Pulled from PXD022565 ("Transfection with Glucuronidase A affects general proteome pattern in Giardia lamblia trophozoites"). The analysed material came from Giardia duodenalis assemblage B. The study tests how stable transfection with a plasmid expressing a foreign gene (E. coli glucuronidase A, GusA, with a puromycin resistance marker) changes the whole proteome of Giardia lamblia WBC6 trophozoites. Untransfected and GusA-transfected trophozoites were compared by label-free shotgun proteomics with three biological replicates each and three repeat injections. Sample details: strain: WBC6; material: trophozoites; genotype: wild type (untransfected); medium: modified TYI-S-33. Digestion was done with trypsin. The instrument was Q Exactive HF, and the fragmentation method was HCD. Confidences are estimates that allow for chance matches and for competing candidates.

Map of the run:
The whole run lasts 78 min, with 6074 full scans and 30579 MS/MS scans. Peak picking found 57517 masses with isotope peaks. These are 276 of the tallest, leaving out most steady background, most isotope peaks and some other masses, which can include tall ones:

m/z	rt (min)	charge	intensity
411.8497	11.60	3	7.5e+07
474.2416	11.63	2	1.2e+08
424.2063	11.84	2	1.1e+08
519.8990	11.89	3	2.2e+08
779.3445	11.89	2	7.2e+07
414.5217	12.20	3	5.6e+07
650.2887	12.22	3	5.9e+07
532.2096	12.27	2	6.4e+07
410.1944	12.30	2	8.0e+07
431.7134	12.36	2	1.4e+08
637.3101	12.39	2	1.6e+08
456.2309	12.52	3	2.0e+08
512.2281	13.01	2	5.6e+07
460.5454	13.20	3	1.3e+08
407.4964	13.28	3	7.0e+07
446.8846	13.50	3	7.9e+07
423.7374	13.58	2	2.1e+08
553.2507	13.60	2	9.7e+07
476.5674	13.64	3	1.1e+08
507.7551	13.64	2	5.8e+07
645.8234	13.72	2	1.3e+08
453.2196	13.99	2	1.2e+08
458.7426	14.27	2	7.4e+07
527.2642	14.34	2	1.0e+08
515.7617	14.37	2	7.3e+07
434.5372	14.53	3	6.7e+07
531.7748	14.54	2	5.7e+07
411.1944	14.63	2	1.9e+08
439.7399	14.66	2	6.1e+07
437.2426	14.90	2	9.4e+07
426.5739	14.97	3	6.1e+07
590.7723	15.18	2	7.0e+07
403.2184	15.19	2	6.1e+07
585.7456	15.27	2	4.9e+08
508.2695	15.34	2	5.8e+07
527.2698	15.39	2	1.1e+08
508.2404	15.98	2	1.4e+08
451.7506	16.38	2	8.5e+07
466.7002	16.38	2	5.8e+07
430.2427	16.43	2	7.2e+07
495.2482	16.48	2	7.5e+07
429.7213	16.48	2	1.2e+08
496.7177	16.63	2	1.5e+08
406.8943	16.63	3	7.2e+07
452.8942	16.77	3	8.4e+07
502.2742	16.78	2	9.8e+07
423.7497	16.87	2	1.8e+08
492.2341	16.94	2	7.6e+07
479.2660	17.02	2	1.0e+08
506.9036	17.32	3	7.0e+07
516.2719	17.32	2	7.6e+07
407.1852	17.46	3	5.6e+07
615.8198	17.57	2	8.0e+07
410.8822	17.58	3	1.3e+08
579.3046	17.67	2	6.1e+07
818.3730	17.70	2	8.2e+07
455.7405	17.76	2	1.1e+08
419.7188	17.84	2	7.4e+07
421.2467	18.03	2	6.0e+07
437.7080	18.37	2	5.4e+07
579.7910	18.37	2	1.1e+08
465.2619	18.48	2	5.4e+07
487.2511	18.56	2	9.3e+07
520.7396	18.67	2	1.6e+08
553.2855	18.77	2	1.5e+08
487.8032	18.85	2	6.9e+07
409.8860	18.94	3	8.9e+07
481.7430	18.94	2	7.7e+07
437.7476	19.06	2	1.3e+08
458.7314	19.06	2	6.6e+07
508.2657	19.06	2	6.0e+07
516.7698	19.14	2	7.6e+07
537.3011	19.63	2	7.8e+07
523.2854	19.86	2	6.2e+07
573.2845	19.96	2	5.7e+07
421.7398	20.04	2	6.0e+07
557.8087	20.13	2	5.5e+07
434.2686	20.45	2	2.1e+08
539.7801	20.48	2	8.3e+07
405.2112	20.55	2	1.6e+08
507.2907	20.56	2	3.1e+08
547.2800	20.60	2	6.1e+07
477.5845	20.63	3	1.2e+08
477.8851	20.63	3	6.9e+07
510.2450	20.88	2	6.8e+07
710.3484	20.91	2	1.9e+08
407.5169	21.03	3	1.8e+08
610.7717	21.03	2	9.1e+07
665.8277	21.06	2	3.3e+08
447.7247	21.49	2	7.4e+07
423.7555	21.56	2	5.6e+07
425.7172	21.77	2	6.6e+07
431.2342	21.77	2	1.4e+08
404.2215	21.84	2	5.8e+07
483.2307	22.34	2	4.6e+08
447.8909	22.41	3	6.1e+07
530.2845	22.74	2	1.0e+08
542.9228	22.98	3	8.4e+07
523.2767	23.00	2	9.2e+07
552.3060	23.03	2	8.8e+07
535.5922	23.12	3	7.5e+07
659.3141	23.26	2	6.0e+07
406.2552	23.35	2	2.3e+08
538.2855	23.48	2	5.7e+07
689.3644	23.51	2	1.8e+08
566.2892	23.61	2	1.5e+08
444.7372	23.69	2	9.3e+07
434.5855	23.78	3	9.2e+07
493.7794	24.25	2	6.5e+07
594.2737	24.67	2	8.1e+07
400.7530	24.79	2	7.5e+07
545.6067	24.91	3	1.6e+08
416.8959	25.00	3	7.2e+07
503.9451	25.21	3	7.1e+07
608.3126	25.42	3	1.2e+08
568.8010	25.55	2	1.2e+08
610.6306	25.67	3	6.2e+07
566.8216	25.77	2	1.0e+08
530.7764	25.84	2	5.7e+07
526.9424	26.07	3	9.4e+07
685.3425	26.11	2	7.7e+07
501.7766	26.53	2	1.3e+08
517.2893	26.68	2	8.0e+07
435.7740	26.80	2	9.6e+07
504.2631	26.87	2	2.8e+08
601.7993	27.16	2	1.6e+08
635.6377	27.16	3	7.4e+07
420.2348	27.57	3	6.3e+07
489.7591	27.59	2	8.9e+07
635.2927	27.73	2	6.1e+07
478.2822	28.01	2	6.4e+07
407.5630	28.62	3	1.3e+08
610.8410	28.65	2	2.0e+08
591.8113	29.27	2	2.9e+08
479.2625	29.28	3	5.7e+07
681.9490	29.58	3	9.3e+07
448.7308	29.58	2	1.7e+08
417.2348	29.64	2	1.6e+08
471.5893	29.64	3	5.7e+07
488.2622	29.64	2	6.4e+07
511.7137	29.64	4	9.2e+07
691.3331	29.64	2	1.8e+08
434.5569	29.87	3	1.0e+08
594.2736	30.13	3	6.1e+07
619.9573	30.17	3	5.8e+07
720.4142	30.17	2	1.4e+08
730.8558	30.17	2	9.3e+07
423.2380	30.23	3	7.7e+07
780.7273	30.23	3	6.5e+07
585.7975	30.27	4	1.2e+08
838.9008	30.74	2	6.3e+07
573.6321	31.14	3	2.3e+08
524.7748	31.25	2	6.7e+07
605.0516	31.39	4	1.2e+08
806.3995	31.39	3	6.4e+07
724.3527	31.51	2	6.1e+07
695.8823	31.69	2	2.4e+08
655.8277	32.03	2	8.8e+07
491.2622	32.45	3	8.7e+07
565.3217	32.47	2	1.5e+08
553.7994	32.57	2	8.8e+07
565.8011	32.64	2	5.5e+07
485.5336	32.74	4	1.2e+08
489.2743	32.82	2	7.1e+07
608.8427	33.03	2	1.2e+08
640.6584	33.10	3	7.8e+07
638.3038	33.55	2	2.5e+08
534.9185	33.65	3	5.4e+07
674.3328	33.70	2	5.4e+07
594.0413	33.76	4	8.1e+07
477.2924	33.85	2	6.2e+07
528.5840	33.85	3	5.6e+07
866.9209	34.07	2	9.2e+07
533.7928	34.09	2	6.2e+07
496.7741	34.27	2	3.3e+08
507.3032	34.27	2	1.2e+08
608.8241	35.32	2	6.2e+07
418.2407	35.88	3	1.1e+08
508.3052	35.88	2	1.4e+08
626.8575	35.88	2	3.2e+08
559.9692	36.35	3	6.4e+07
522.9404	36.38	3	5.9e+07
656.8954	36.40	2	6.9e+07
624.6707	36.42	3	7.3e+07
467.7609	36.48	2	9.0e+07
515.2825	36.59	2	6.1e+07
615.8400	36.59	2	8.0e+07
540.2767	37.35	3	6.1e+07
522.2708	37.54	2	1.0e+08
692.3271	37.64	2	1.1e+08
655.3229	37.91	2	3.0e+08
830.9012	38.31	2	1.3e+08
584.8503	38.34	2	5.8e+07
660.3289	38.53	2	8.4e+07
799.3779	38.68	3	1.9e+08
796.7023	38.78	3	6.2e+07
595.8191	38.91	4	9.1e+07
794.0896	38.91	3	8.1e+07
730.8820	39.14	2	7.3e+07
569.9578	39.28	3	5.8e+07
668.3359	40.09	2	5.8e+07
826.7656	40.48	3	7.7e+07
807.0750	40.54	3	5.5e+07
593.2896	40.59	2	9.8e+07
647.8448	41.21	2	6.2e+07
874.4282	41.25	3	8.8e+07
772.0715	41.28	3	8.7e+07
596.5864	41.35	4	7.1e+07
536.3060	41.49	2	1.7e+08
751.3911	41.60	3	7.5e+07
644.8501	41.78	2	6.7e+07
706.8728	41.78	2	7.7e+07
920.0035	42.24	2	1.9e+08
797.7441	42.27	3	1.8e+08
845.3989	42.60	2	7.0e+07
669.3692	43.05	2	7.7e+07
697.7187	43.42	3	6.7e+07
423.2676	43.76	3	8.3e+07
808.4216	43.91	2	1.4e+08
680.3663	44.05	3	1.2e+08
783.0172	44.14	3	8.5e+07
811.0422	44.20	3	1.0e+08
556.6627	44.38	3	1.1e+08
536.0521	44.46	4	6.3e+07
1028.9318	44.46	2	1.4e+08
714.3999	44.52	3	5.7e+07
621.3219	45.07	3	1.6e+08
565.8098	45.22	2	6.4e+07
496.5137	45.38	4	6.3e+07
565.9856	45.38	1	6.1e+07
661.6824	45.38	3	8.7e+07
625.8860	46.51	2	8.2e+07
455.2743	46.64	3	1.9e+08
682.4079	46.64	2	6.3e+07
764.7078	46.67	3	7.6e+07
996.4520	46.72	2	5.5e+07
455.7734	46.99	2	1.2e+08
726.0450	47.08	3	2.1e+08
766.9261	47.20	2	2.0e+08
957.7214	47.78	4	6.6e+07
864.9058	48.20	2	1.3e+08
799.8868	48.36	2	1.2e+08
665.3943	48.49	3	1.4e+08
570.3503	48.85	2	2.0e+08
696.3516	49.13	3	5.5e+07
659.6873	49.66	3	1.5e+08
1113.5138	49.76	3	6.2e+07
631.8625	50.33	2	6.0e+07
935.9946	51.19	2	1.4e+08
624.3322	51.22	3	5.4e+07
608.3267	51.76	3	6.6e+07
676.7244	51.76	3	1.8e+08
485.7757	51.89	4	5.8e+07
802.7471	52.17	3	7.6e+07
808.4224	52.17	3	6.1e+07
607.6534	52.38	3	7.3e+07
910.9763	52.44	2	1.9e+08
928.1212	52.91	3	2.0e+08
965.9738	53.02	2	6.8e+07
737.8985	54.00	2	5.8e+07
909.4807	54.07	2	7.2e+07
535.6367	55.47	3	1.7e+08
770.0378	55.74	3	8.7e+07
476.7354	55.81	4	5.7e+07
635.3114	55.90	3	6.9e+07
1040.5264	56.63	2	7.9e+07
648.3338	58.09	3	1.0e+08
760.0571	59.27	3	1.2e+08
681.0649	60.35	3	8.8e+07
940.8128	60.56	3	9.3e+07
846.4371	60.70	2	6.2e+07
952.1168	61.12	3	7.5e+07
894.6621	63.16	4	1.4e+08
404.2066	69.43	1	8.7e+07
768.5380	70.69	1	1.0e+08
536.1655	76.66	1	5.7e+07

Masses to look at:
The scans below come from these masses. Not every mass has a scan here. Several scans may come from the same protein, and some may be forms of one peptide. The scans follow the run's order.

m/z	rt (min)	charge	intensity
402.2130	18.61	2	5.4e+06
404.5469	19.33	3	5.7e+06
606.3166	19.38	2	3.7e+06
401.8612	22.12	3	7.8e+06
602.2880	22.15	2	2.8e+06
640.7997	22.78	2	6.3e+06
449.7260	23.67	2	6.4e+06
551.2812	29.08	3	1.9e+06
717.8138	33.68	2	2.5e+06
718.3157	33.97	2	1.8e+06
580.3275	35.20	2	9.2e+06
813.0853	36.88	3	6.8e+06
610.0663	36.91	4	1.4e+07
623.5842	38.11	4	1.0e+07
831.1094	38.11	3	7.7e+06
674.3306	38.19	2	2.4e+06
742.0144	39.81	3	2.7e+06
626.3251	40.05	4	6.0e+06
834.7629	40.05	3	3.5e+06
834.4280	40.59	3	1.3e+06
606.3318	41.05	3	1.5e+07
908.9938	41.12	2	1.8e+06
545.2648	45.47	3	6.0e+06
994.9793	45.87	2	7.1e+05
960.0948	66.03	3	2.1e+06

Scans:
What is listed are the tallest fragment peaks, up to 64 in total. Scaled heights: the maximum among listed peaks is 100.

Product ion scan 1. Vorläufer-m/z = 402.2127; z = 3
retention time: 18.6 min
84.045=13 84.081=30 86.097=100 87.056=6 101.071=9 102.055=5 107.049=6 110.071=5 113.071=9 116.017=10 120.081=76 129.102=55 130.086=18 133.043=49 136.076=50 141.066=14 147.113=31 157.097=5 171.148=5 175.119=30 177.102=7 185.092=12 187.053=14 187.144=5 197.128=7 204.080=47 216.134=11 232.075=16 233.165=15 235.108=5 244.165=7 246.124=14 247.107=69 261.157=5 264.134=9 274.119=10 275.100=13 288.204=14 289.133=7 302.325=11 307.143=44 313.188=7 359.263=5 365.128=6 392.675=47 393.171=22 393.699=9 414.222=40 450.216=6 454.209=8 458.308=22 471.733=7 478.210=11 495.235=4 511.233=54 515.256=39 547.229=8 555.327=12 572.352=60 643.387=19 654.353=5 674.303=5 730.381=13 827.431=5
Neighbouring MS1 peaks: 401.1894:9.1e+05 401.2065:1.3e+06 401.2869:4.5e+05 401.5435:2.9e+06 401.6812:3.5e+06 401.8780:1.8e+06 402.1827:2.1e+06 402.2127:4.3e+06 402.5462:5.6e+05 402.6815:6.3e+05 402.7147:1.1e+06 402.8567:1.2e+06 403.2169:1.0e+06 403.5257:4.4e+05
Assigned peaks:
  175.119 y1
  515.256 y4
  730.381 y6
  827.431 y7
  414.222 y7++
  471.733 y8++
  261.157 b2
  233.165 a2
  313.188 internal PSK
  84.045 immonium E-H2O
  84.081 immonium K-NH3
  86.097 immonium L/I
  87.056 immonium N
  102.055 immonium E
  120.081 immonium F
First choice: IFDPSKPNER picked at isotope +2
Probability correct: 0.80

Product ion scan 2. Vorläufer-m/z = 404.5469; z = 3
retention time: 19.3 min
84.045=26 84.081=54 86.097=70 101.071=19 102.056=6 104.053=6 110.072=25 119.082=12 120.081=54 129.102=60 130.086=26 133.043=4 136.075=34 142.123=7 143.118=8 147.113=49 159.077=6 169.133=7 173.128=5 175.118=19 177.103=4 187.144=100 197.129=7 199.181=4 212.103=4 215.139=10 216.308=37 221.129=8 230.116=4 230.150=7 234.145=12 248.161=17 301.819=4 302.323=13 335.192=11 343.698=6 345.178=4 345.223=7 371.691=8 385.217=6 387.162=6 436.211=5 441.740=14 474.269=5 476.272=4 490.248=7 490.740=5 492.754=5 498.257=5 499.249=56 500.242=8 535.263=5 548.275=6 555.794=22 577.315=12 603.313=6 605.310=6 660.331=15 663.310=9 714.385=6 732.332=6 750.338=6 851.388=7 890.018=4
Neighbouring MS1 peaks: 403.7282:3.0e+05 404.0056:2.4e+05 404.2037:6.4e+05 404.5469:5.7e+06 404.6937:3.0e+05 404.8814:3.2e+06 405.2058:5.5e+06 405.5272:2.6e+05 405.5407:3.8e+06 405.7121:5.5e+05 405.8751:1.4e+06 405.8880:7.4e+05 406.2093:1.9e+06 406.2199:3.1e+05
Assigned peaks:
  147.113 y1
  248.161 y2
  335.192 y3
  498.257 y4
  441.740 y7++
  499.249 y8++
  555.794 y9++
  215.139 b2
  714.385 b6
  129.102 y1-H2O
  130.086 y1-NH3
  230.150 y2-H2O
  490.248 y8-H2O++
  490.740 y8-NH3++
  197.129 b2-H2O
  187.144 a2
  387.162 internal DRD
  84.081 immonium K-NH3
  86.097 immonium L/I
  136.075 immonium Y
First choice: TIDRDLYSTK
Probability correct: 0.99

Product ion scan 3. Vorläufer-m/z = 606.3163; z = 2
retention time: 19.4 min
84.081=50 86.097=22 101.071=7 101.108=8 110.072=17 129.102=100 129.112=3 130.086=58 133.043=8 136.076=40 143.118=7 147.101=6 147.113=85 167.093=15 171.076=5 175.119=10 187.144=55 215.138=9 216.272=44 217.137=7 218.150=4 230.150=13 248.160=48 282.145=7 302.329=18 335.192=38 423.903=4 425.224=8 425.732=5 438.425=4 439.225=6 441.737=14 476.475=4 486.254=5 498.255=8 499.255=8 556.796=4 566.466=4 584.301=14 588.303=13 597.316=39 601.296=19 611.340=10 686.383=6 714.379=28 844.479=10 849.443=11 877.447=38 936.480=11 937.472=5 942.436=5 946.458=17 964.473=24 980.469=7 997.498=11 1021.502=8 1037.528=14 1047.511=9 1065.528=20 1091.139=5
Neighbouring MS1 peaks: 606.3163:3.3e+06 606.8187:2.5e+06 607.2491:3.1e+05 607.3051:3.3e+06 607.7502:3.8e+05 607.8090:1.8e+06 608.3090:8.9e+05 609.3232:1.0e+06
The same neutral mass as scan 2, at another charge and at about the same time. Recurring here: that scan's b2, b6, y1, y2, y3, y4, y7++ and y8++.
Assigned peaks:
  147.113 y1
  248.160 y2
  335.192 y3
  498.255 y4
  611.340 y5
  441.737 y7++
  997.498 y8
  499.255 y8++
  215.138 b2
  601.296 b5
  714.379 b6
  877.447 b7
  439.225 b7++
  964.473 b8
  1065.528 b9
  129.102 y1-H2O
  130.086 y1-NH3
  230.150 y2-H2O
  980.469 y8-NH3
  946.458 b8-H2O
  1047.511 b9-H2O
  187.144 a2
  686.383 a6
  849.443 a7
  936.480 a8
  1037.528 a9
  597.316 prec-H2O++
  84.081 immonium K-NH3
  86.097 immonium L/I
  101.108 immonium K
  129.112 immonium R
  136.076 immonium Y
First choice: TIDRDLYSTK
Probability correct: 0.99

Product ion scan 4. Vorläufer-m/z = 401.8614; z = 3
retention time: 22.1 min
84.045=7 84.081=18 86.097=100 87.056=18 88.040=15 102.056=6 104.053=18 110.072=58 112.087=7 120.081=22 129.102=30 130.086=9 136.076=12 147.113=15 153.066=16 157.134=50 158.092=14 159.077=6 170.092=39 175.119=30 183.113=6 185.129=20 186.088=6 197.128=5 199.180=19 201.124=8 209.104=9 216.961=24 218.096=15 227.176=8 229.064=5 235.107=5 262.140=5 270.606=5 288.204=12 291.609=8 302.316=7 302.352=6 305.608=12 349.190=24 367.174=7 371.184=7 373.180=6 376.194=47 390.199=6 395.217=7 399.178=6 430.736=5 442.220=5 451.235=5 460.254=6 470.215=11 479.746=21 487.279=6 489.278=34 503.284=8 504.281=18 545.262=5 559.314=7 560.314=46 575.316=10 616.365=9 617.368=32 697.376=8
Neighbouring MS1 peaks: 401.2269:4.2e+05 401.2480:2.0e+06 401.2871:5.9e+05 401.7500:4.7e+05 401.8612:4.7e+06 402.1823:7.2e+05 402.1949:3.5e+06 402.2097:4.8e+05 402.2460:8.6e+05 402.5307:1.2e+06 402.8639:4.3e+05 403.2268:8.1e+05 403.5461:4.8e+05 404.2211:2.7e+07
Assigned peaks:
  175.119 y1
  376.194 y4
  489.278 y5
  560.314 y6
  697.376 y7
  349.190 y7++
  451.235 y9++
  479.746 y10++
  545.262 y11++
  158.092 y1-NH3
  229.064 b2-NH3
  87.056 a1
  218.096 a2
  157.134 internal AI-CO
  185.129 internal AI
  209.104 internal HA
  399.178 internal GGFH
  86.097 immonium L/I
  104.053 immonium M
  110.072 immonium H
  112.087 immonium R-NH3
  120.081 immonium F
First choice: NMGGFHAIGSGR
Probability correct: 0.99

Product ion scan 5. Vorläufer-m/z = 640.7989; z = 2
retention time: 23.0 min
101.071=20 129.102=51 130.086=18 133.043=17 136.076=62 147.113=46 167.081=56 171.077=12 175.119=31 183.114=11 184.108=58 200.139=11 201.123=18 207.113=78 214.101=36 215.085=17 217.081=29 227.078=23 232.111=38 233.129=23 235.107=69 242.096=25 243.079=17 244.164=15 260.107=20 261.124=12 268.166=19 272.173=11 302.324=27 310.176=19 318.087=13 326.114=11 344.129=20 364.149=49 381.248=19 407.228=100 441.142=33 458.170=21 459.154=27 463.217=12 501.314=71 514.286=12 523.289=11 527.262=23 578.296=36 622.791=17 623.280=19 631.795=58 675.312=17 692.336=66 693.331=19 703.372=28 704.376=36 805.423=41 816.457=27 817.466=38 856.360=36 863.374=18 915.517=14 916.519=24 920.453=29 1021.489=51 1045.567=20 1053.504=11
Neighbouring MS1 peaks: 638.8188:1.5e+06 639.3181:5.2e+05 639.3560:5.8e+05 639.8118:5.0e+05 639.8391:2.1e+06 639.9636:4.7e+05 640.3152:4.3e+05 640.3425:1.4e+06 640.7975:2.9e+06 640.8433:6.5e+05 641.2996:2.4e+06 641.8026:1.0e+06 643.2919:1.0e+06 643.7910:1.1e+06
Assigned peaks:
  147.113 y1
  310.176 y2
  407.228 y3
  578.296 y5
  692.336 y6
  805.423 y7
  920.453 y8
  1021.489 y9
  260.107 b2
  129.102 y1-H2O
  130.086 y1-NH3
  675.312 y6-NH3
  242.096 b2-H2O
  243.079 b2-NH3
  344.129 b3-NH3
  458.170 b4-H2O
  459.154 b4-NH3
  856.360 b8-H2O
  101.071 a1
  232.111 a2
  631.795 prec-H2O++
  136.076 immonium Y
First choice: QMTDLNGNPYK
Probability correct: 0.99
Probable co-eluting peptide: AYEVLSDPTKR, 2+, precursor 639.84. Ions: y1 175.119, b2 235.107, b3 364.149, b4 463.217, y4 501.314, y6 703.372, y7 816.457

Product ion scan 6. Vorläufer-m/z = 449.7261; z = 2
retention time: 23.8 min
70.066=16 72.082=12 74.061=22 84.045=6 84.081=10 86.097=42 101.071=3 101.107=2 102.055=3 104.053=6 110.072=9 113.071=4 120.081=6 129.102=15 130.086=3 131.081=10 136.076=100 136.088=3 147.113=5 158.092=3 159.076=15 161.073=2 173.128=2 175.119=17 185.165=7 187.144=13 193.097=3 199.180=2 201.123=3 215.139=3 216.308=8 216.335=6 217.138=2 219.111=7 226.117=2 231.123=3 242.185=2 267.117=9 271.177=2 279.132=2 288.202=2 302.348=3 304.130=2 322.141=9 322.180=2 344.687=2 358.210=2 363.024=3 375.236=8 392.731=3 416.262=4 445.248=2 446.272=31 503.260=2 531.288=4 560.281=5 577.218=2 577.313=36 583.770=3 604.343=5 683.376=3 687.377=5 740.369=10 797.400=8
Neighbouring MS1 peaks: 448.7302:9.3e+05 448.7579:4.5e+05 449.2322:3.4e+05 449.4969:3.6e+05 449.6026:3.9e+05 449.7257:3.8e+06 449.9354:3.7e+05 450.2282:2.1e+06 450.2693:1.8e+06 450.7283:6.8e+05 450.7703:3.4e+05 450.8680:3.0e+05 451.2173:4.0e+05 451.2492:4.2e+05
Assigned peaks:
  175.119 y1
  288.202 y2
  375.236 y3
  446.272 y4
  577.313 y5
  740.369 y6
  797.400 y7
  159.076 b2
  322.141 b3
  158.092 y1-NH3
  271.177 y2-NH3
  358.210 y3-NH3
  560.281 y5-NH3
  304.130 b3-H2O
  74.061 a1
  131.081 a2
  173.128 internal SL-CO
  201.123 internal SL
  86.097 immonium L/I
  104.053 immonium M
  136.076 immonium Y
First choice: TGYMASLR
Probability correct: 0.99

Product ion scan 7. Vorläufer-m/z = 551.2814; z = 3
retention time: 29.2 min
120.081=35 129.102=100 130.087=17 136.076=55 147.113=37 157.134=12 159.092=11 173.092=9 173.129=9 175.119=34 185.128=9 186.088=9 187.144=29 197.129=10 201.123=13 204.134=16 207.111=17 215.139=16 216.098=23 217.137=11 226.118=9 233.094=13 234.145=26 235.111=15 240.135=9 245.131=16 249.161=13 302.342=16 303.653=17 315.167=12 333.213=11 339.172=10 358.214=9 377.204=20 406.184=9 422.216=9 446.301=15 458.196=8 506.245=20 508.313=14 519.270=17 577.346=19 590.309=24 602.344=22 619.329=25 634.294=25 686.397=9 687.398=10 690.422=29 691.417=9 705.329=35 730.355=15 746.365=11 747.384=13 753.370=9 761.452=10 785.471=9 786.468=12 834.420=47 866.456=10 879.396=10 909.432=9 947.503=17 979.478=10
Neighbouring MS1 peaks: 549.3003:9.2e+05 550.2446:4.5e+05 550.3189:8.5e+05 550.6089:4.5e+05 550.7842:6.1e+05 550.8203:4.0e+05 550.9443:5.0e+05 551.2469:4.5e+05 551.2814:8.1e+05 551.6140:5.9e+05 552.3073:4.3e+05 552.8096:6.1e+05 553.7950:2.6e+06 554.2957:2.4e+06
Assigned peaks:
  147.113 y1
  377.204 y3
  506.245 y4
  619.329 y5
  747.384 y6
  834.420 y7
  947.503 y8
  634.294 b6
  705.329 b7
  753.370 b14++
  129.102 y1-H2O
  130.087 y1-NH3
  730.355 y6-NH3
  406.184 internal PHGN
  422.216 internal HGNI
  519.270 internal PHGNI
First choice: DPHGNIAISQIETEK
Probability correct: 0.99

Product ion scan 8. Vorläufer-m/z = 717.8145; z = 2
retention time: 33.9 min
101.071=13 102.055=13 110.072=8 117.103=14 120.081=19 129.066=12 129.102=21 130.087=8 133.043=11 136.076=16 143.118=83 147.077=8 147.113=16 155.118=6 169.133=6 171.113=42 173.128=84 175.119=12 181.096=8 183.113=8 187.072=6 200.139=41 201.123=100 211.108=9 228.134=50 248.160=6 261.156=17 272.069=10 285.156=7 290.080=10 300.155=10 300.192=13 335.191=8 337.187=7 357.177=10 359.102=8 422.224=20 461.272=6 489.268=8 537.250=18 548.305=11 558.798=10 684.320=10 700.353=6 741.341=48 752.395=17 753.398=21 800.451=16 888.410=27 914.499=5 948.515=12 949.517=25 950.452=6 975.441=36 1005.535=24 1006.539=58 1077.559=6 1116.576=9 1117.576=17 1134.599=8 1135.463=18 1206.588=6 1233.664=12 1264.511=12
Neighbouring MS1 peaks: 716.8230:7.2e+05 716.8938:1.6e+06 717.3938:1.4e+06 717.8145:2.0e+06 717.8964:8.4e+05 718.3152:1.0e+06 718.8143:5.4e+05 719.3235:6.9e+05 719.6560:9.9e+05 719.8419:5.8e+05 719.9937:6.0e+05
Assigned peaks:
  147.113 y1
  248.160 y2
  335.191 y3
  422.224 y4
  537.250 y5
  684.320 y6
  741.341 y7
  888.410 y8
  975.441 y9
  1135.463 y10
  1264.511 y11
  171.113 b2
  300.155 b3
  129.102 y1-H2O
  130.087 y1-NH3
  143.118 a2
  102.055 immonium E
  120.081 immonium F
  133.043 immonium C(cam)
First choice: GIEC[Carbamidomethyl]SFGFDSSTK
Probability correct: 0.99
Probable co-eluting peptide: TVVQGPVGFSSINK, 2+, precursor 716.89. Ions: b2 201.123, y2 261.156, b3 300.192, y4 461.272, y5 548.305, y7 752.395, y9 948.515, y10 1005.535

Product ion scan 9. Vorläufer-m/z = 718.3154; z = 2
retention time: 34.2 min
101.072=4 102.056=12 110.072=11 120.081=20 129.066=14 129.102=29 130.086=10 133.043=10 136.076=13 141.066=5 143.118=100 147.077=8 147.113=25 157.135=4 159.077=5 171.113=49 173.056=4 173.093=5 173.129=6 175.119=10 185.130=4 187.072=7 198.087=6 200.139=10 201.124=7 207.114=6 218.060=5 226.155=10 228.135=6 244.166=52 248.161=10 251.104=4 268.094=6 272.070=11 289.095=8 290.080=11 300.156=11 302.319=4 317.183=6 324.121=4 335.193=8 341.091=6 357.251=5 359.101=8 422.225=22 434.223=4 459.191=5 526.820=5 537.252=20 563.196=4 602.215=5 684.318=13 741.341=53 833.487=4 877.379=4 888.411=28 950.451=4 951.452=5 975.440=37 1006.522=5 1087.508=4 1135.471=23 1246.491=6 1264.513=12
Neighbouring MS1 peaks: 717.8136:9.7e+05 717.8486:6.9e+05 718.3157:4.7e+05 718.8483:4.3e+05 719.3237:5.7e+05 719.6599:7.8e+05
Assigned peaks:
  147.113 y1
  248.161 y2
  335.193 y3
  422.225 y4
  537.252 y5
  684.318 y6
  741.341 y7
  888.411 y8
  975.440 y9
  1135.471 y10
  1264.513 y11
  171.113 b2
  300.156 b3
  129.102 y1-H2O
  130.086 y1-NH3
  317.183 y3-H2O
  1246.491 y11-H2O
  143.118 a2
  272.070 internal EC[Carbamidomethyl]-H2O
  290.080 internal EC[Carbamidomethyl]
  102.056 immonium E
  120.081 immonium F
  133.043 immonium C(cam)
First choice: GIEC[Carbamidomethyl]SFGFDSSTK picked at isotope +1
Probability correct: 0.99

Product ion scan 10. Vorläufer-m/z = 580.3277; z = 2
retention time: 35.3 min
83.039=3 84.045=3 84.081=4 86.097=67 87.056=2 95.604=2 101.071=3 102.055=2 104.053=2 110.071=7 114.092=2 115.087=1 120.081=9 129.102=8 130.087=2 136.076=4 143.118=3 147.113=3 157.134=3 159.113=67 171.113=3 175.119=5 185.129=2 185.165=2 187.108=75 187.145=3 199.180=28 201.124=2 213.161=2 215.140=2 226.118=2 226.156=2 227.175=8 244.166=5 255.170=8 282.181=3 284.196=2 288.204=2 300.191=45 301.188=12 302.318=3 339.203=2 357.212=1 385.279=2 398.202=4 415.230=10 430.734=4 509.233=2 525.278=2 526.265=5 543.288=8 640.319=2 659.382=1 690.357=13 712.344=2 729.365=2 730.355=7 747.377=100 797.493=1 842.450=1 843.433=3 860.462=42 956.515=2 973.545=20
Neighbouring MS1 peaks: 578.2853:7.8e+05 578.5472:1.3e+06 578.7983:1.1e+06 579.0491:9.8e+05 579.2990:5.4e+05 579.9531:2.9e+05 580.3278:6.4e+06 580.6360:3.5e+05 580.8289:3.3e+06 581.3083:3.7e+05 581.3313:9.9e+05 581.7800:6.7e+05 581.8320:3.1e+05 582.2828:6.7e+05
Assigned peaks:
  147.113 y1
  244.166 y2
  301.188 y3
  415.230 y4
  543.288 y5
  690.357 y6
  747.377 y7
  860.462 y8
  430.734 y8++
  973.545 y9
  187.108 b2
  300.191 b3
  129.102 y1-H2O
  130.087 y1-NH3
  226.156 y2-H2O
  398.202 y4-NH3
  526.265 y5-NH3
  730.355 y7-NH3
  843.433 y8-NH3
  956.515 y9-NH3
  282.181 b3-H2O
  159.113 a2
  143.118 internal LG-CO
  171.113 internal LG
  185.165 internal VL-CO
  199.180 internal LL-CO
  213.161 internal VL
  227.175 internal LL
  284.196 internal LLG
  84.045 immonium Q-NH3
  84.081 immonium K-NH3
  86.097 immonium L/I
  87.056 immonium N
  101.071 immonium Q
  120.081 immonium F
First choice: SVLLGFQNGPK
Probability correct: 0.99

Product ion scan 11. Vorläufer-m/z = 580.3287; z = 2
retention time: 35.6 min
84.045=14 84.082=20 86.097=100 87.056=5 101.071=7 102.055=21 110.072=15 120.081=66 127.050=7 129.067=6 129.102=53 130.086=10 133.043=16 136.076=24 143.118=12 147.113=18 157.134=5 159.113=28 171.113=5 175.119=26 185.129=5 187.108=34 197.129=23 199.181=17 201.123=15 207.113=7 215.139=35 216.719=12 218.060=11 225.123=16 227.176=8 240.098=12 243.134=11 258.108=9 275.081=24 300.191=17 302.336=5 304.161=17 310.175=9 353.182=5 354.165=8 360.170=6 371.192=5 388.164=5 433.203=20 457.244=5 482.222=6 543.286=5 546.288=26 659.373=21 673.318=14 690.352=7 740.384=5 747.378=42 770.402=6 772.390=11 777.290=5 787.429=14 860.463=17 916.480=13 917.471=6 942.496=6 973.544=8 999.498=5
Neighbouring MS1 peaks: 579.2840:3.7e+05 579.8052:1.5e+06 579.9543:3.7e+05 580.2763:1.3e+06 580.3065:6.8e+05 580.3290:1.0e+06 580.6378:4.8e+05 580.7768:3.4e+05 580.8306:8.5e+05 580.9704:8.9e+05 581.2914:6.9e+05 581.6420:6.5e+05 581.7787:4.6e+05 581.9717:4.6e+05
The same precursor as scan 10 and at about the same time. The peaks in common include that scan's b2, b3, y1, y5, y6, y7, y8 and y9.
Assigned peaks:
  147.113 y1
  543.286 y5
  690.352 y6
  747.378 y7
  860.463 y8
  973.544 y9
  187.108 b2
  300.191 b3
  916.480 b9
  129.102 y1-H2O
  130.086 y1-NH3
  159.113 a2
  84.045 immonium Q-NH3
  84.082 immonium K-NH3
  86.097 immonium L/I
  87.056 immonium N
  101.071 immonium Q
  120.081 immonium F
First choice: SVLLGFQNGPK
Probability correct: 0.99
Probable co-eluting peptide: C[Carbamidomethyl]GGLVSEFYK, 2+, precursor 580.28. Ions: b2 218.060, b3 275.081, y2 310.175, b4 388.164, y3 457.244, y5 673.318, y6 772.390, y8 942.496

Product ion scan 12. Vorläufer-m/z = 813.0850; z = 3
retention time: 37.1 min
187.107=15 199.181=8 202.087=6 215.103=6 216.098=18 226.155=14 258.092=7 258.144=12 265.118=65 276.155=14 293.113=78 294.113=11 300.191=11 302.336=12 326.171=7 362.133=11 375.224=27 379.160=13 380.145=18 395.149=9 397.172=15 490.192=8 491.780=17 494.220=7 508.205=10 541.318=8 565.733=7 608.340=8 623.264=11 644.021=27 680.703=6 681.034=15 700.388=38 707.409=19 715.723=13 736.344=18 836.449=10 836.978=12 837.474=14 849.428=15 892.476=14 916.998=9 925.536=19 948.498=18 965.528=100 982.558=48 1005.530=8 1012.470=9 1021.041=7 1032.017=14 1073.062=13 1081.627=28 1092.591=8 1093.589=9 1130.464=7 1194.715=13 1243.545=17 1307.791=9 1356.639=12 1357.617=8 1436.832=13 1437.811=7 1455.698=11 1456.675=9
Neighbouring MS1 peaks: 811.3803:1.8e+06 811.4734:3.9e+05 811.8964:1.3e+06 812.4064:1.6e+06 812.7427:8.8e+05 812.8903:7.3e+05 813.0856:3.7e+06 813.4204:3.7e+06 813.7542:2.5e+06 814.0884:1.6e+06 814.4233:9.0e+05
Assigned peaks:
  276.155 y2
  375.224 y3
  700.388 y6
  925.536 y8
  982.558 y9
  491.780 y9++
  1081.627 y10
  541.318 y10++
  1194.715 y11
  1307.791 y12
  1436.832 y13
  836.978 y15++
  916.998 y16++
  965.528 y17++
  1073.062 y19++
  715.723 y19+++
  293.113 b2
  380.145 b3
  508.205 b4
  1130.464 b9
  565.733 b9++
  1243.545 b10
  1356.639 b11
  1455.698 b12
  1032.017 b18++
  258.144 y2-H2O
  1021.041 y18-NH3++
  362.133 b3-H2O
  490.192 b4-H2O
  265.118 a2
  187.107 internal DV-CO
  215.103 internal DV
  216.098 internal SQ
  226.155 internal PK
  258.092 internal PC[Carbamidomethyl]
  326.171 internal PLD
  395.149 internal PC[Carbamidomethyl]H
  494.220 internal PC[Carbamidomethyl]HV
  623.264 internal PC[Carbamidomethyl]HVE
  736.344 internal PC[Carbamidomethyl]HVEL
  837.474 y15++ 13C
First choice: YESQPC[Carbamidomethyl]HVELIVGPKPLDVEK
Probability correct: 0.99

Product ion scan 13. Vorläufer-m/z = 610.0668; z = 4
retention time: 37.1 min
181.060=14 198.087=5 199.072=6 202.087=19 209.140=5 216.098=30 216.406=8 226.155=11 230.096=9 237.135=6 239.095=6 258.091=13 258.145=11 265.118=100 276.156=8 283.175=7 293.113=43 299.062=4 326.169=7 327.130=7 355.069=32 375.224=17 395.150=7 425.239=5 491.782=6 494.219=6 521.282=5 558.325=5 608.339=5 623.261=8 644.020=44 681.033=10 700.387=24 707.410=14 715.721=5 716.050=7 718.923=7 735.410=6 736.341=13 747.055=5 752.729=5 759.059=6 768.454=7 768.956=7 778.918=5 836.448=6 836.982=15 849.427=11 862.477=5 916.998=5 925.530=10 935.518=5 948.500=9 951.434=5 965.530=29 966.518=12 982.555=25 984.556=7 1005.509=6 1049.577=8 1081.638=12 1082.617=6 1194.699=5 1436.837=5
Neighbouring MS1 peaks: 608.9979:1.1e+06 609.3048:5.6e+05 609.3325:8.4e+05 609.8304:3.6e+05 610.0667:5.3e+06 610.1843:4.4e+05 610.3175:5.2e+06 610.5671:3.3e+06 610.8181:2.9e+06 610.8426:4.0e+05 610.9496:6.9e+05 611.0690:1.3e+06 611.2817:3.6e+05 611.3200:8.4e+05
Same neutral mass as scan 12, at another charge and at about the same time. The peaks in common include that scan's y9++, y10, y11, y13, y15++, y16++, y17++ and y19+++.
Assigned peaks:
  276.156 y2
  375.224 y3
  700.387 y6
  925.530 y8
  982.555 y9
  491.782 y9++
  1081.638 y10
  1194.699 y11
  1436.837 y13
  718.923 y13++
  768.454 y14++
  836.982 y15++
  558.325 y15+++
  916.998 y16++
  965.530 y17++
  644.020 y17+++
  715.721 y19+++
  293.113 b2
  258.145 y2-H2O
  265.118 a2
  198.087 internal SQ-H2O
  209.140 internal HV-CO
  216.098 internal SQ
  226.155 internal PK
  230.096 internal PC[Carbamidomethyl]-CO
  237.135 internal HV
  258.091 internal PC[Carbamidomethyl]
  283.175 internal GPK
  326.169 internal PLD
  395.150 internal PC[Carbamidomethyl]H
  425.239 internal PLDV
  494.219 internal PC[Carbamidomethyl]HV
  623.261 internal PC[Carbamidomethyl]HVE
  736.341 internal PC[Carbamidomethyl]HVEL
  716.050 y19+++ 13C
  768.956 y14++ 13C
First choice: YESQPC[Carbamidomethyl]HVELIVGPKPLDVEK
Probability correct: 0.99

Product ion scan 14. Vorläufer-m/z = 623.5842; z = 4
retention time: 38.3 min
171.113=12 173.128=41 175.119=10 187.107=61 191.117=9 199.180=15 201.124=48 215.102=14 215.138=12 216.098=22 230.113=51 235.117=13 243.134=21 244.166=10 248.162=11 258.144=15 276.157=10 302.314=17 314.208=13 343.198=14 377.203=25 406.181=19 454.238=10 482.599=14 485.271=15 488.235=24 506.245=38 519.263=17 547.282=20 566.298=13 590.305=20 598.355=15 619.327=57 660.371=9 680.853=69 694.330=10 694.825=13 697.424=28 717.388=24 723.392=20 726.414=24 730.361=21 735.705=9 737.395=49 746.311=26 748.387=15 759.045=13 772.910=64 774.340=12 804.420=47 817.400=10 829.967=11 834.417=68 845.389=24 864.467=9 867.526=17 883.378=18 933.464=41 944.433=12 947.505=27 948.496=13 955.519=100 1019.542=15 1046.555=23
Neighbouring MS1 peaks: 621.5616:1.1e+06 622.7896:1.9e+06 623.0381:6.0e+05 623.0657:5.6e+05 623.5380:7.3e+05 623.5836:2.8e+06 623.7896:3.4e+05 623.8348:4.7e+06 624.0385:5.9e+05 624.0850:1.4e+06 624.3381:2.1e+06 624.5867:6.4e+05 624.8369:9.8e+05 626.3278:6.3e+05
Against scan 7, this peptide measures about 839.49 Da heavier. Recurring here: scan 7's y3, y4, y5, y7 and y8.
Assigned peaks:
  276.157 y2
  377.203 y3
  506.245 y4
  619.327 y5
  834.417 y7
  947.505 y8
  230.113 b2
  343.198 b3
  955.519 b8
  680.853 b12++
  454.238 b12+++
  737.395 b13++
  772.910 b14++
  258.144 y2-H2O
  488.235 y4-H2O
  730.361 y6-NH3
  817.400 y7-NH3
  864.467 b16-NH3++
  173.128 internal IS-CO
  201.124 internal IS
  215.138 internal IE-CO
  216.098 internal SQ
  235.117 internal PH
  243.134 internal IE
  406.181 internal PHGN
  519.263 internal PHGNI
  590.305 internal PHGNIA
First choice: TQLLLDRDPHGNIAISQIETEK
Probability correct: 0.99

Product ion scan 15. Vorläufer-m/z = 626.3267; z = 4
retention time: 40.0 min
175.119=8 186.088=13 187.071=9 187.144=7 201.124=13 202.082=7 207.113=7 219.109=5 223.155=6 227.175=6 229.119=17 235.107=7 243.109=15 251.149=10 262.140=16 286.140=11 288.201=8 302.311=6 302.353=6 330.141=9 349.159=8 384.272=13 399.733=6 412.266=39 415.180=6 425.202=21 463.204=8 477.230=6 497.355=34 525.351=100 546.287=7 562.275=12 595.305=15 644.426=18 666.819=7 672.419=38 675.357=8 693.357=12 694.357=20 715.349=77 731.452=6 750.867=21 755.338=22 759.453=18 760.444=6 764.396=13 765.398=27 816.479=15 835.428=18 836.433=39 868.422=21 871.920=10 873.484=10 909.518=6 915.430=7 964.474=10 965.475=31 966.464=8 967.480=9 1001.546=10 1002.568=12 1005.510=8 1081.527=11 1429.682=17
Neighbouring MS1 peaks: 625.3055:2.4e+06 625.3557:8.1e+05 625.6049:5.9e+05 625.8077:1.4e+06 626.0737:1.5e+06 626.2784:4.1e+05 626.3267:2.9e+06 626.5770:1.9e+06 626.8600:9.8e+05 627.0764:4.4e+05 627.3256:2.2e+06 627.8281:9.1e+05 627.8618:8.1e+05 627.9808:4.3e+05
Assigned peaks:
  262.140 y2
  425.202 y3
  595.305 y5
  755.338 y6
  868.422 y7
  967.480 y8
  1081.527 y9
  666.819 y12++
  1429.682 y13
  715.349 y13++
  477.230 y13+++
  750.867 y14++
  871.920 y17++
  915.430 y18++
  412.266 b4
  525.351 b5
  672.419 b6
  759.453 b7
  816.479 b8
  873.484 b9
  1001.546 b10
  399.733 b8-H2O++
  384.272 a4
  497.355 a5
  644.426 a6
  731.452 a7
  186.088 internal GQ
  202.082 internal SGG
  207.113 internal FS-CO
  235.107 internal FS
  243.109 internal GGQ
  330.141 internal SGGQ
  349.159 internal PGGH
  463.204 internal PGGHN
  562.275 internal PGGHNV
First choice: RVGVIFSGGQAPGGHNVLC[Carbamidomethyl]GLYDK picked at isotope +1
Probability correct: 0.99

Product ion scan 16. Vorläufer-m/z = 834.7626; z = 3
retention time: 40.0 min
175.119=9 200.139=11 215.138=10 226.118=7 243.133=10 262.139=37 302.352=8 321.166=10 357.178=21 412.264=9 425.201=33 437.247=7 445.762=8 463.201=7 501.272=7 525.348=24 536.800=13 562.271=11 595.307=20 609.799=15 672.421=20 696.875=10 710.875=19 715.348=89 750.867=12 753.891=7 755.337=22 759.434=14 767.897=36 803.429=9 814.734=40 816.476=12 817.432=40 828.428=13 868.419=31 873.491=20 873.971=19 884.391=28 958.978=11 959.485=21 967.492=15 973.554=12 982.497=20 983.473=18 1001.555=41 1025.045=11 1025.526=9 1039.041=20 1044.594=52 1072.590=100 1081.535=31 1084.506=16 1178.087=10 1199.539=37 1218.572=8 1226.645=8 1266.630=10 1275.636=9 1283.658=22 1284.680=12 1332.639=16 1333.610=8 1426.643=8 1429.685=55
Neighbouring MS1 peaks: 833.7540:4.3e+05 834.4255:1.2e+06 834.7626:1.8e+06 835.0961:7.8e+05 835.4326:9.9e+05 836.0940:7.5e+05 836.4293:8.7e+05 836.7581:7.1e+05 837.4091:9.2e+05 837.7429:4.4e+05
Assigned peaks:
  262.139 y2
  425.201 y3
  595.307 y5
  755.337 y6
  868.419 y7
  967.492 y8
  1081.535 y9
  609.799 y10++
  1332.639 y12
  1429.685 y13
  715.348 y13++
  750.867 y14++
  412.264 b4
  525.348 b5
  672.421 b6
  816.476 b8
  873.491 b9
  437.247 b9++
  1001.555 b10
  501.272 b10++
  1072.590 b11
  536.800 b11++
  710.875 b15++
  767.897 b16++
  817.432 b17++
  873.971 b18++
  982.497 b20++
  1039.041 b21++
  1178.087 b23++
  973.554 a10
  1044.594 a11
  828.428 prec-H2O+++
  226.118 internal APG
  463.201 internal PGGHN
  562.271 internal PGGHNV
First choice: RVGVIFSGGQAPGGHNVLC[Carbamidomethyl]GLYDK picked at isotope +1
Probability correct: 0.99

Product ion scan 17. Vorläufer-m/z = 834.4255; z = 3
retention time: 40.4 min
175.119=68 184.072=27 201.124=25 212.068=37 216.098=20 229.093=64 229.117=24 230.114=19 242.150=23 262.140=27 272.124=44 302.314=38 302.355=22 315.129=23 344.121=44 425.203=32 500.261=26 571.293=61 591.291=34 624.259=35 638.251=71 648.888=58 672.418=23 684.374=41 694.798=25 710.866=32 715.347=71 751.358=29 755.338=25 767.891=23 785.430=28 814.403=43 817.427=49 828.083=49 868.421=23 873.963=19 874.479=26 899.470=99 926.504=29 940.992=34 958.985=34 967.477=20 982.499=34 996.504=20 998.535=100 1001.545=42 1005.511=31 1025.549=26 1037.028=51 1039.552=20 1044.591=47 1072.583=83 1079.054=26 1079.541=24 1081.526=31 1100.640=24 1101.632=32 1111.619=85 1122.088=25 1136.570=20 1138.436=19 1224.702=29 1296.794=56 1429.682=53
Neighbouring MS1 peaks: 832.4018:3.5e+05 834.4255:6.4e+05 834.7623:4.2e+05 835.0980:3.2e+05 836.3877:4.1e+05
Assigned peaks:
  262.140 y2
  425.203 y3
  755.338 y6
  868.421 y7
  967.477 y8
  1081.526 y9
  1429.682 y13
  715.347 y13++
  672.418 b6
  1001.545 b10
  1072.583 b11
  710.866 b15++
  767.891 b16++
  817.427 b17++
  873.963 b18++
  982.499 b20++
  1044.591 a11
First choice: RVGVIFSGGQAPGGHNVLC[Carbamidomethyl]GLYDK
Probability correct: 0.90

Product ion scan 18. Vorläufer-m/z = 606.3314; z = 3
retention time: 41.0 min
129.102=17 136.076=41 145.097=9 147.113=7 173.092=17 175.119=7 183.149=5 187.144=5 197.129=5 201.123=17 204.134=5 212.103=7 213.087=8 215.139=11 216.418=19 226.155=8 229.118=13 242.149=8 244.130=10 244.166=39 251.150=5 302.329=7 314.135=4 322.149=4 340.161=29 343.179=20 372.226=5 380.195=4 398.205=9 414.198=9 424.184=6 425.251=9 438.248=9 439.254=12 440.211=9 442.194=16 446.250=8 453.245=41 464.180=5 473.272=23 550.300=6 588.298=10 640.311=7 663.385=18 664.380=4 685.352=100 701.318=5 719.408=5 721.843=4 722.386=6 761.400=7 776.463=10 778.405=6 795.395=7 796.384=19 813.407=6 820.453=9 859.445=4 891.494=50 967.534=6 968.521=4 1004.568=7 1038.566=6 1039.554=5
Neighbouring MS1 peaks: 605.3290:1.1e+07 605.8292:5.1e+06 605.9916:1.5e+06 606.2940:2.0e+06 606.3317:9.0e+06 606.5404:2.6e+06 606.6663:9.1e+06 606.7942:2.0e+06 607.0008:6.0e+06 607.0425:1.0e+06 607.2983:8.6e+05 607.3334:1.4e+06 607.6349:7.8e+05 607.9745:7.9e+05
Assigned peaks:
  147.113 y1
  244.166 y2
  372.226 y4
  473.272 y5
  588.298 y6
  685.352 y7
  343.179 y7++
  813.407 y8
  340.161 b3
  453.245 b4
  550.300 b5
  663.385 b6
  776.463 b7
  891.494 b8
  446.250 b8++
  1004.568 b9
  129.102 y1-H2O
  226.155 y2-H2O
  795.395 y8-H2O
  796.384 y8-NH3
  398.205 y8-H2O++
  322.149 b3-H2O
  778.405 b15-H2O++
  425.251 a4
  201.123 internal LD-CO
  213.087 internal PD
  229.118 internal LD
  242.149 internal IQ
  251.150 internal HL
  314.135 internal PDT
  439.254 internal PLLD
  442.194 internal QPDT
First choice: TTHLPLLDIQPDTGAPK
Probability correct: 0.99

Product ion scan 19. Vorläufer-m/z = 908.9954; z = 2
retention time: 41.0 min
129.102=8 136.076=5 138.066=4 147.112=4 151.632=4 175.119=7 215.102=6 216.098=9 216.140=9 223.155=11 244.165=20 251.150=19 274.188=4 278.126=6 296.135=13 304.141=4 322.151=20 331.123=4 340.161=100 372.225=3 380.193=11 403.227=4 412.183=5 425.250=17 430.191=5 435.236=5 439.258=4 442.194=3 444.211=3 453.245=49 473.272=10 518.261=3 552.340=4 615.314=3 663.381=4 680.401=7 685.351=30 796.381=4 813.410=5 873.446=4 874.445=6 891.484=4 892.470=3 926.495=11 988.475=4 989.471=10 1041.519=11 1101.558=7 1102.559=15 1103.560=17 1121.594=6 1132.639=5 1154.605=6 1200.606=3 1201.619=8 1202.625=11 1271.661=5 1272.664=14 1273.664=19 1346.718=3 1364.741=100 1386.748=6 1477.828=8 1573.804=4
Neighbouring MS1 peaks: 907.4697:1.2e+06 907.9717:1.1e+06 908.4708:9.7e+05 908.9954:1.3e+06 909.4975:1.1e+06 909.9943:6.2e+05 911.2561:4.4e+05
Same neutral mass as scan 18, at another charge and at about the same time. Shared peaks include that scan's b6, b8, y1, y2, y4, y5, y7 and y8.
Assigned peaks:
  147.112 y1
  244.165 y2
  372.225 y4
  473.272 y5
  685.351 y7
  813.410 y8
  926.495 y9
  1041.519 y10
  1154.605 y11
  1364.741 y13
  1477.828 y14
  340.161 b3
  453.245 b4
  663.381 b6
  891.484 b8
  1132.639 b10
  1573.804 b15
  129.102 y1-H2O
  796.381 y8-NH3
  1346.718 y13-H2O
  322.151 b3-H2O
  435.236 b4-H2O
  425.250 a4
  223.155 internal HL-CO
  251.150 internal HL
  439.258 internal PLLD
  442.194 internal QPDT
  552.340 internal PLLDI
  680.401 internal PLLDIQ
First choice: TTHLPLLDIQPDTGAPK
Probability correct: 0.99
Probable co-eluting peptide: VDSQIAVLDQNIDEVR, 2+, precursor 907.47. Ions: y1 175.119, b2 215.102, y2 274.188, y3 403.227, b4 430.191, y7 873.446, y8 988.475, y9 1101.558, y11 1271.661

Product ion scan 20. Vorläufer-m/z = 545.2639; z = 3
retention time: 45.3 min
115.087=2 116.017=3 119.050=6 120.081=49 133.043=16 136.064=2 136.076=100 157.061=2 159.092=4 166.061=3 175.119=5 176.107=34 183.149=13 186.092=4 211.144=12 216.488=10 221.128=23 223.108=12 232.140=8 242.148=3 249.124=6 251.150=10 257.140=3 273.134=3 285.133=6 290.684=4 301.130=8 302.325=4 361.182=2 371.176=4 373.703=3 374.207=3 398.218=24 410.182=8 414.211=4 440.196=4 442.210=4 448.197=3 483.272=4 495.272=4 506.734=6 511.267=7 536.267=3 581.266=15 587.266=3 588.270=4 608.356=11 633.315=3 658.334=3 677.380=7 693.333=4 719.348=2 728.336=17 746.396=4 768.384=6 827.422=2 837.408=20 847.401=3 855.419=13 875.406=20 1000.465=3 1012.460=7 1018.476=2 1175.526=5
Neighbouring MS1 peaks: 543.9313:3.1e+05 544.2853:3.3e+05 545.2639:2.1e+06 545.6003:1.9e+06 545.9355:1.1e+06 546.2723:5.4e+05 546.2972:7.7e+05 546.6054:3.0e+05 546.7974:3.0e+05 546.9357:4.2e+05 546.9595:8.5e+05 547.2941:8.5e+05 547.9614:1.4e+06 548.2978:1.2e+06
Assigned peaks:
  175.119 y1
  232.140 y2
  361.182 y3
  581.266 y5
  728.336 y6
  875.406 y7
  1012.460 y8
  506.734 y8++
  1175.526 y9
  588.270 y9++
  693.333 y11++
  249.124 b2
  221.128 a2
  183.149 internal PL-CO
  211.144 internal PL
  257.140 internal HF-CO
  273.134 internal YH-CO
  285.133 internal HF
  301.130 internal YH
  374.207 internal PLY
  414.211 internal LYH
  448.197 internal YHF
  511.267 internal PLYH
  658.334 internal PLYHF
  120.081 immonium F
  136.076 immonium Y
First choice: FTPLYHFFGYEGR
Probability correct: 0.99

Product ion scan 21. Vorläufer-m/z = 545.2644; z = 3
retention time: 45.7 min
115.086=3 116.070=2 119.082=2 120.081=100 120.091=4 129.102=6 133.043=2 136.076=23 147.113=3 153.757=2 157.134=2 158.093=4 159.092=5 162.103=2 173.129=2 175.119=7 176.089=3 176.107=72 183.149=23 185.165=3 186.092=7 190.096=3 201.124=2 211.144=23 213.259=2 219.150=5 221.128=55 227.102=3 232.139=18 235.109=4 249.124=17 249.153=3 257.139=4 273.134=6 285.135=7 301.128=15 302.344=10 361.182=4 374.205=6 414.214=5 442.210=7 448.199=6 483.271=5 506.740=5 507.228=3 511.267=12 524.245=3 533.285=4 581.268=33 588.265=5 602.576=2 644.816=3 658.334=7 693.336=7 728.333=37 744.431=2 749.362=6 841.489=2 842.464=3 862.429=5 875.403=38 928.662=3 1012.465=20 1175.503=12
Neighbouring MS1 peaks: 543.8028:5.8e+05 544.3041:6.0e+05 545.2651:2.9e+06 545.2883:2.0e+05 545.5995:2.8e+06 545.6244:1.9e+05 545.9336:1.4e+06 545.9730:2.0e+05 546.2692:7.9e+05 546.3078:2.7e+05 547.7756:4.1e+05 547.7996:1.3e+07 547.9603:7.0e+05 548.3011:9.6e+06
Same precursor as scan 20 and at about the same time. Shared peaks include scan 20's y3, y5, y6, y7, y8, y8++, y9++ and y11++.
Assigned peaks:
  175.119 y1
  232.139 y2
  361.182 y3
  524.245 y4
  581.268 y5
  728.333 y6
  875.403 y7
  1012.465 y8
  506.740 y8++
  588.265 y9++
  644.816 y10++
  693.336 y11++
  249.124 b2
  158.093 y1-NH3
  507.228 y4-NH3
  221.128 a2
  183.149 internal PL-CO
  211.144 internal PL
  257.139 internal HF-CO
  273.134 internal YH-CO
  285.135 internal HF
  301.128 internal YH
  374.205 internal PLY
  414.214 internal LYH
  448.199 internal YHF
  511.267 internal PLYH
  658.334 internal PLYHF
  120.081 immonium F
  136.076 immonium Y
First choice: FTPLYHFFGYEGR
Probability correct: 0.99

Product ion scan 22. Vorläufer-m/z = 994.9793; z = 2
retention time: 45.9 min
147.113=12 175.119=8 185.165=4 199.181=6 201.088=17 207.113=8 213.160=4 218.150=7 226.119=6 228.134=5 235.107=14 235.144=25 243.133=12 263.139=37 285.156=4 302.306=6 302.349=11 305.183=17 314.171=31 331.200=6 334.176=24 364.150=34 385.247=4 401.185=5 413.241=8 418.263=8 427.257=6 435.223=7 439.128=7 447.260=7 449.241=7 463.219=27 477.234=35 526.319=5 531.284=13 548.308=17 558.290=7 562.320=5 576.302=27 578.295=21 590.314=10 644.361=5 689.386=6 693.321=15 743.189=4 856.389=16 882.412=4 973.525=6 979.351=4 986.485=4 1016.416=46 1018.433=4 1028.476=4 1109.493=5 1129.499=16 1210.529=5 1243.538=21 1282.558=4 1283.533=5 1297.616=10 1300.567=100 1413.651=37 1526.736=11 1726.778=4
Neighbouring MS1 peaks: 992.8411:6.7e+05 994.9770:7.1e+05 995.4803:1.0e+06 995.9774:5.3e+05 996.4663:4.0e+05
Assigned peaks:
  147.113 y1
  218.150 y2
  305.183 y3
  418.263 y4
  578.295 y5
  693.321 y6
  856.389 y7
  1016.416 y8
  1129.499 y9
  1243.538 y10
  1300.567 y11
  1413.651 y12
  1526.736 y13
  263.139 b2
  334.176 b3
  463.219 b4
  576.302 b5
  689.386 b6
  973.525 b9
  1282.558 y11-H2O
  1283.533 y11-NH3
  558.290 b5-H2O
  235.144 a2
  435.223 a4
  548.308 a5
  201.088 internal AE
  207.113 internal YA-CO
  228.134 internal NI
  235.107 internal YA
  243.133 internal EL
  285.156 internal IGN
  314.171 internal AEL
  364.150 internal YAE
  413.241 internal ELIG
  427.257 internal AELI
  439.128 internal C[Carbamidomethyl]YD
  477.234 internal YAEL
First choice: VYAELIGNIC[Carbamidomethyl]YDC[Carbamidomethyl]LSAK
Probability correct: 0.99

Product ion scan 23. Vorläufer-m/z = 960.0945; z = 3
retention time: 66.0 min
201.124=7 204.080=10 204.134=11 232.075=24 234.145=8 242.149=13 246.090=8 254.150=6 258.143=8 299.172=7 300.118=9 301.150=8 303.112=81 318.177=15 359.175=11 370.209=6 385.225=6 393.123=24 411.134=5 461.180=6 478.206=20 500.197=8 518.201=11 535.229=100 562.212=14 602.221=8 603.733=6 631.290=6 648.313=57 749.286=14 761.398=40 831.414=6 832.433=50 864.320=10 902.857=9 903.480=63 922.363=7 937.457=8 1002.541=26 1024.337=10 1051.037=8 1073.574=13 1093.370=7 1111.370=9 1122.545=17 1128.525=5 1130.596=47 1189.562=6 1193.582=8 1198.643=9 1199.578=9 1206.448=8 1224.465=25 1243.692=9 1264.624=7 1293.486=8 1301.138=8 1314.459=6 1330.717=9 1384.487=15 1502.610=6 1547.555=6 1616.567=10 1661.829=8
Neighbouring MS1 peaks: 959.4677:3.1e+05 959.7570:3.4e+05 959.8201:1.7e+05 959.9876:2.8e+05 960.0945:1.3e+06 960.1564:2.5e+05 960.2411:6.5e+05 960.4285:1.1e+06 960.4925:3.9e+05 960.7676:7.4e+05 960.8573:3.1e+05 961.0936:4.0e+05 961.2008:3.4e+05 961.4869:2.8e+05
Assigned peaks:
  204.134 y2
  318.177 y3
  478.206 y4
  535.229 y5
  648.313 y6
  761.398 y7
  832.433 y8
  903.480 y9
  1002.541 y10
  1073.574 y11
  1130.596 y12
  1243.692 y13
  1330.717 y14
  232.075 b2
  303.112 b3
  602.221 b6
  749.286 b7
  864.320 b8
  1024.337 b9
  1111.370 b10
  1224.465 b11
  1384.487 b12
  1547.555 b13
  301.150 y3-NH3
  461.180 y4-NH3
  518.201 y5-NH3
  631.290 y6-NH3
  1093.370 b10-H2O
  1206.448 b11-H2O
  1616.567 b14-H2O
  204.080 a2
  201.124 internal SL
  242.149 internal LGA
  258.143 internal SLG
  299.172 internal GAVA
  300.118 internal PSD
  393.123 internal C[Carbamidomethyl]YS-H2O
  411.134 internal C[Carbamidomethyl]YS
  562.212 internal PSDFD
First choice: C[Carbamidomethyl]AAPSDFDC[Carbamidomethyl]SLC[Carbamidomethyl]YSLGAVAAILGC[Carbamidomethyl]NGK picked at isotope +1
Probability correct: 0.99

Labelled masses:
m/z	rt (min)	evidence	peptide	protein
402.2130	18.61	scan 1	IFDPSKPNER picked at isotope +2 (uncertain)	-
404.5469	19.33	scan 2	TIDRDLYSTK	Pyrophosphate--fructose 6-phosphate 1-phosphotransferase (A0A132NQE0)
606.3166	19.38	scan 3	TIDRDLYSTK	Pyrophosphate--fructose 6-phosphate 1-phosphotransferase (A0A132NQE0)
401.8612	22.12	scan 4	NMGGFHAIGSGR	Pyrophosphate--fructose 6-phosphate 1-phosphotransferase (A0A132NQE0)
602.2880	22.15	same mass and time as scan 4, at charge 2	NMGGFHAIGSGR	Pyrophosphate--fructose 6-phosphate 1-phosphotransferase (A0A132NQE0)
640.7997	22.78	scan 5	QMTDLNGNPYK	Pyrophosphate--fructose 6-phosphate 1-phosphotransferase (A0A132NQE0)
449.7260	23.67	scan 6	TGYMASLR	Pyrophosphate--fructose 6-phosphate 1-phosphotransferase (A0A132NQE0)
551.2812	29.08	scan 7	DPHGNIAISQIETEK	Pyrophosphate--fructose 6-phosphate 1-phosphotransferase (A0A132NQE0)
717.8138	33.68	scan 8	GIEC[Carbamidomethyl]SFGFDSSTK	Pyrophosphate--fructose 6-phosphate 1-phosphotransferase (A0A132NQE0)
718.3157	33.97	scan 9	GIEC[Carbamidomethyl]SFGFDSSTK picked at isotope +1	Pyrophosphate--fructose 6-phosphate 1-phosphotransferase (A0A132NQE0)
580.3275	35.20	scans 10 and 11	SVLLGFQNGPK	Pyrophosphate--fructose 6-phosphate 1-phosphotransferase (A0A132NQE0)
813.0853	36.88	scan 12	YESQPC[Carbamidomethyl]HVELIVGPKPLDVEK	-
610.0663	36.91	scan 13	YESQPC[Carbamidomethyl]HVELIVGPKPLDVEK	-
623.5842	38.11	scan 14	TQLLLDRDPHGNIAISQIETEK	Pyrophosphate--fructose 6-phosphate 1-phosphotransferase (A0A132NQE0)
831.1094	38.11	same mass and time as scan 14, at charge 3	TQLLLDRDPHGNIAISQIETEK	Pyrophosphate--fructose 6-phosphate 1-phosphotransferase (A0A132NQE0)
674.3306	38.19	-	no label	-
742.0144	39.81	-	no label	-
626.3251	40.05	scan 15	RVGVIFSGGQAPGGHNVLC[Carbamidomethyl]GLYDK picked at isotope +1	Pyrophosphate--fructose 6-phosphate 1-phosphotransferase (A0A132NQE0)
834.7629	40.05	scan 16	RVGVIFSGGQAPGGHNVLC[Carbamidomethyl]GLYDK picked at isotope +1	Pyrophosphate--fructose 6-phosphate 1-phosphotransferase (A0A132NQE0)
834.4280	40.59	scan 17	RVGVIFSGGQAPGGHNVLC[Carbamidomethyl]GLYDK	Pyrophosphate--fructose 6-phosphate 1-phosphotransferase (A0A132NQE0)
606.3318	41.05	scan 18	TTHLPLLDIQPDTGAPK	Pyrophosphate--fructose 6-phosphate 1-phosphotransferase (A0A132NQE0)
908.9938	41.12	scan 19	TTHLPLLDIQPDTGAPK	Pyrophosphate--fructose 6-phosphate 1-phosphotransferase (A0A132NQE0)
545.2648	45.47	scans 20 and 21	FTPLYHFFGYEGR	Pyrophosphate--fructose 6-phosphate 1-phosphotransferase (A0A132NQE0)
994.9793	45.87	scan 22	VYAELIGNIC[Carbamidomethyl]YDC[Carbamidomethyl]LSAK	Pyrophosphate--fructose 6-phosphate 1-phosphotransferase (A0A132NQE0)
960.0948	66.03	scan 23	C[Carbamidomethyl]AAPSDFDC[Carbamidomethyl]SLC[Carbamidomethyl]YSLGAVAAILGC[Carbamidomethyl]NGK picked at isotope +1	Pyrophosphate--fructose 6-phosphate 1-phosphotransferase (A0A132NQE0)

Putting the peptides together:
- Scans 2, 3, 4, 5, 6, 7, 8, 9, 10, 11, 14, 15, 16, 17, 18, 19, 20, 21, 22 and 23: 13 peptides of Pyrophosphate--fructose 6-phosphate 1-phosphotransferase (QR46_3734, A0A132NQE0). These scans cover residues 48-64, 70-93, 101-111, 131-142, 200-239, 363-384, 403-450 and 486-496 of its 544 residues.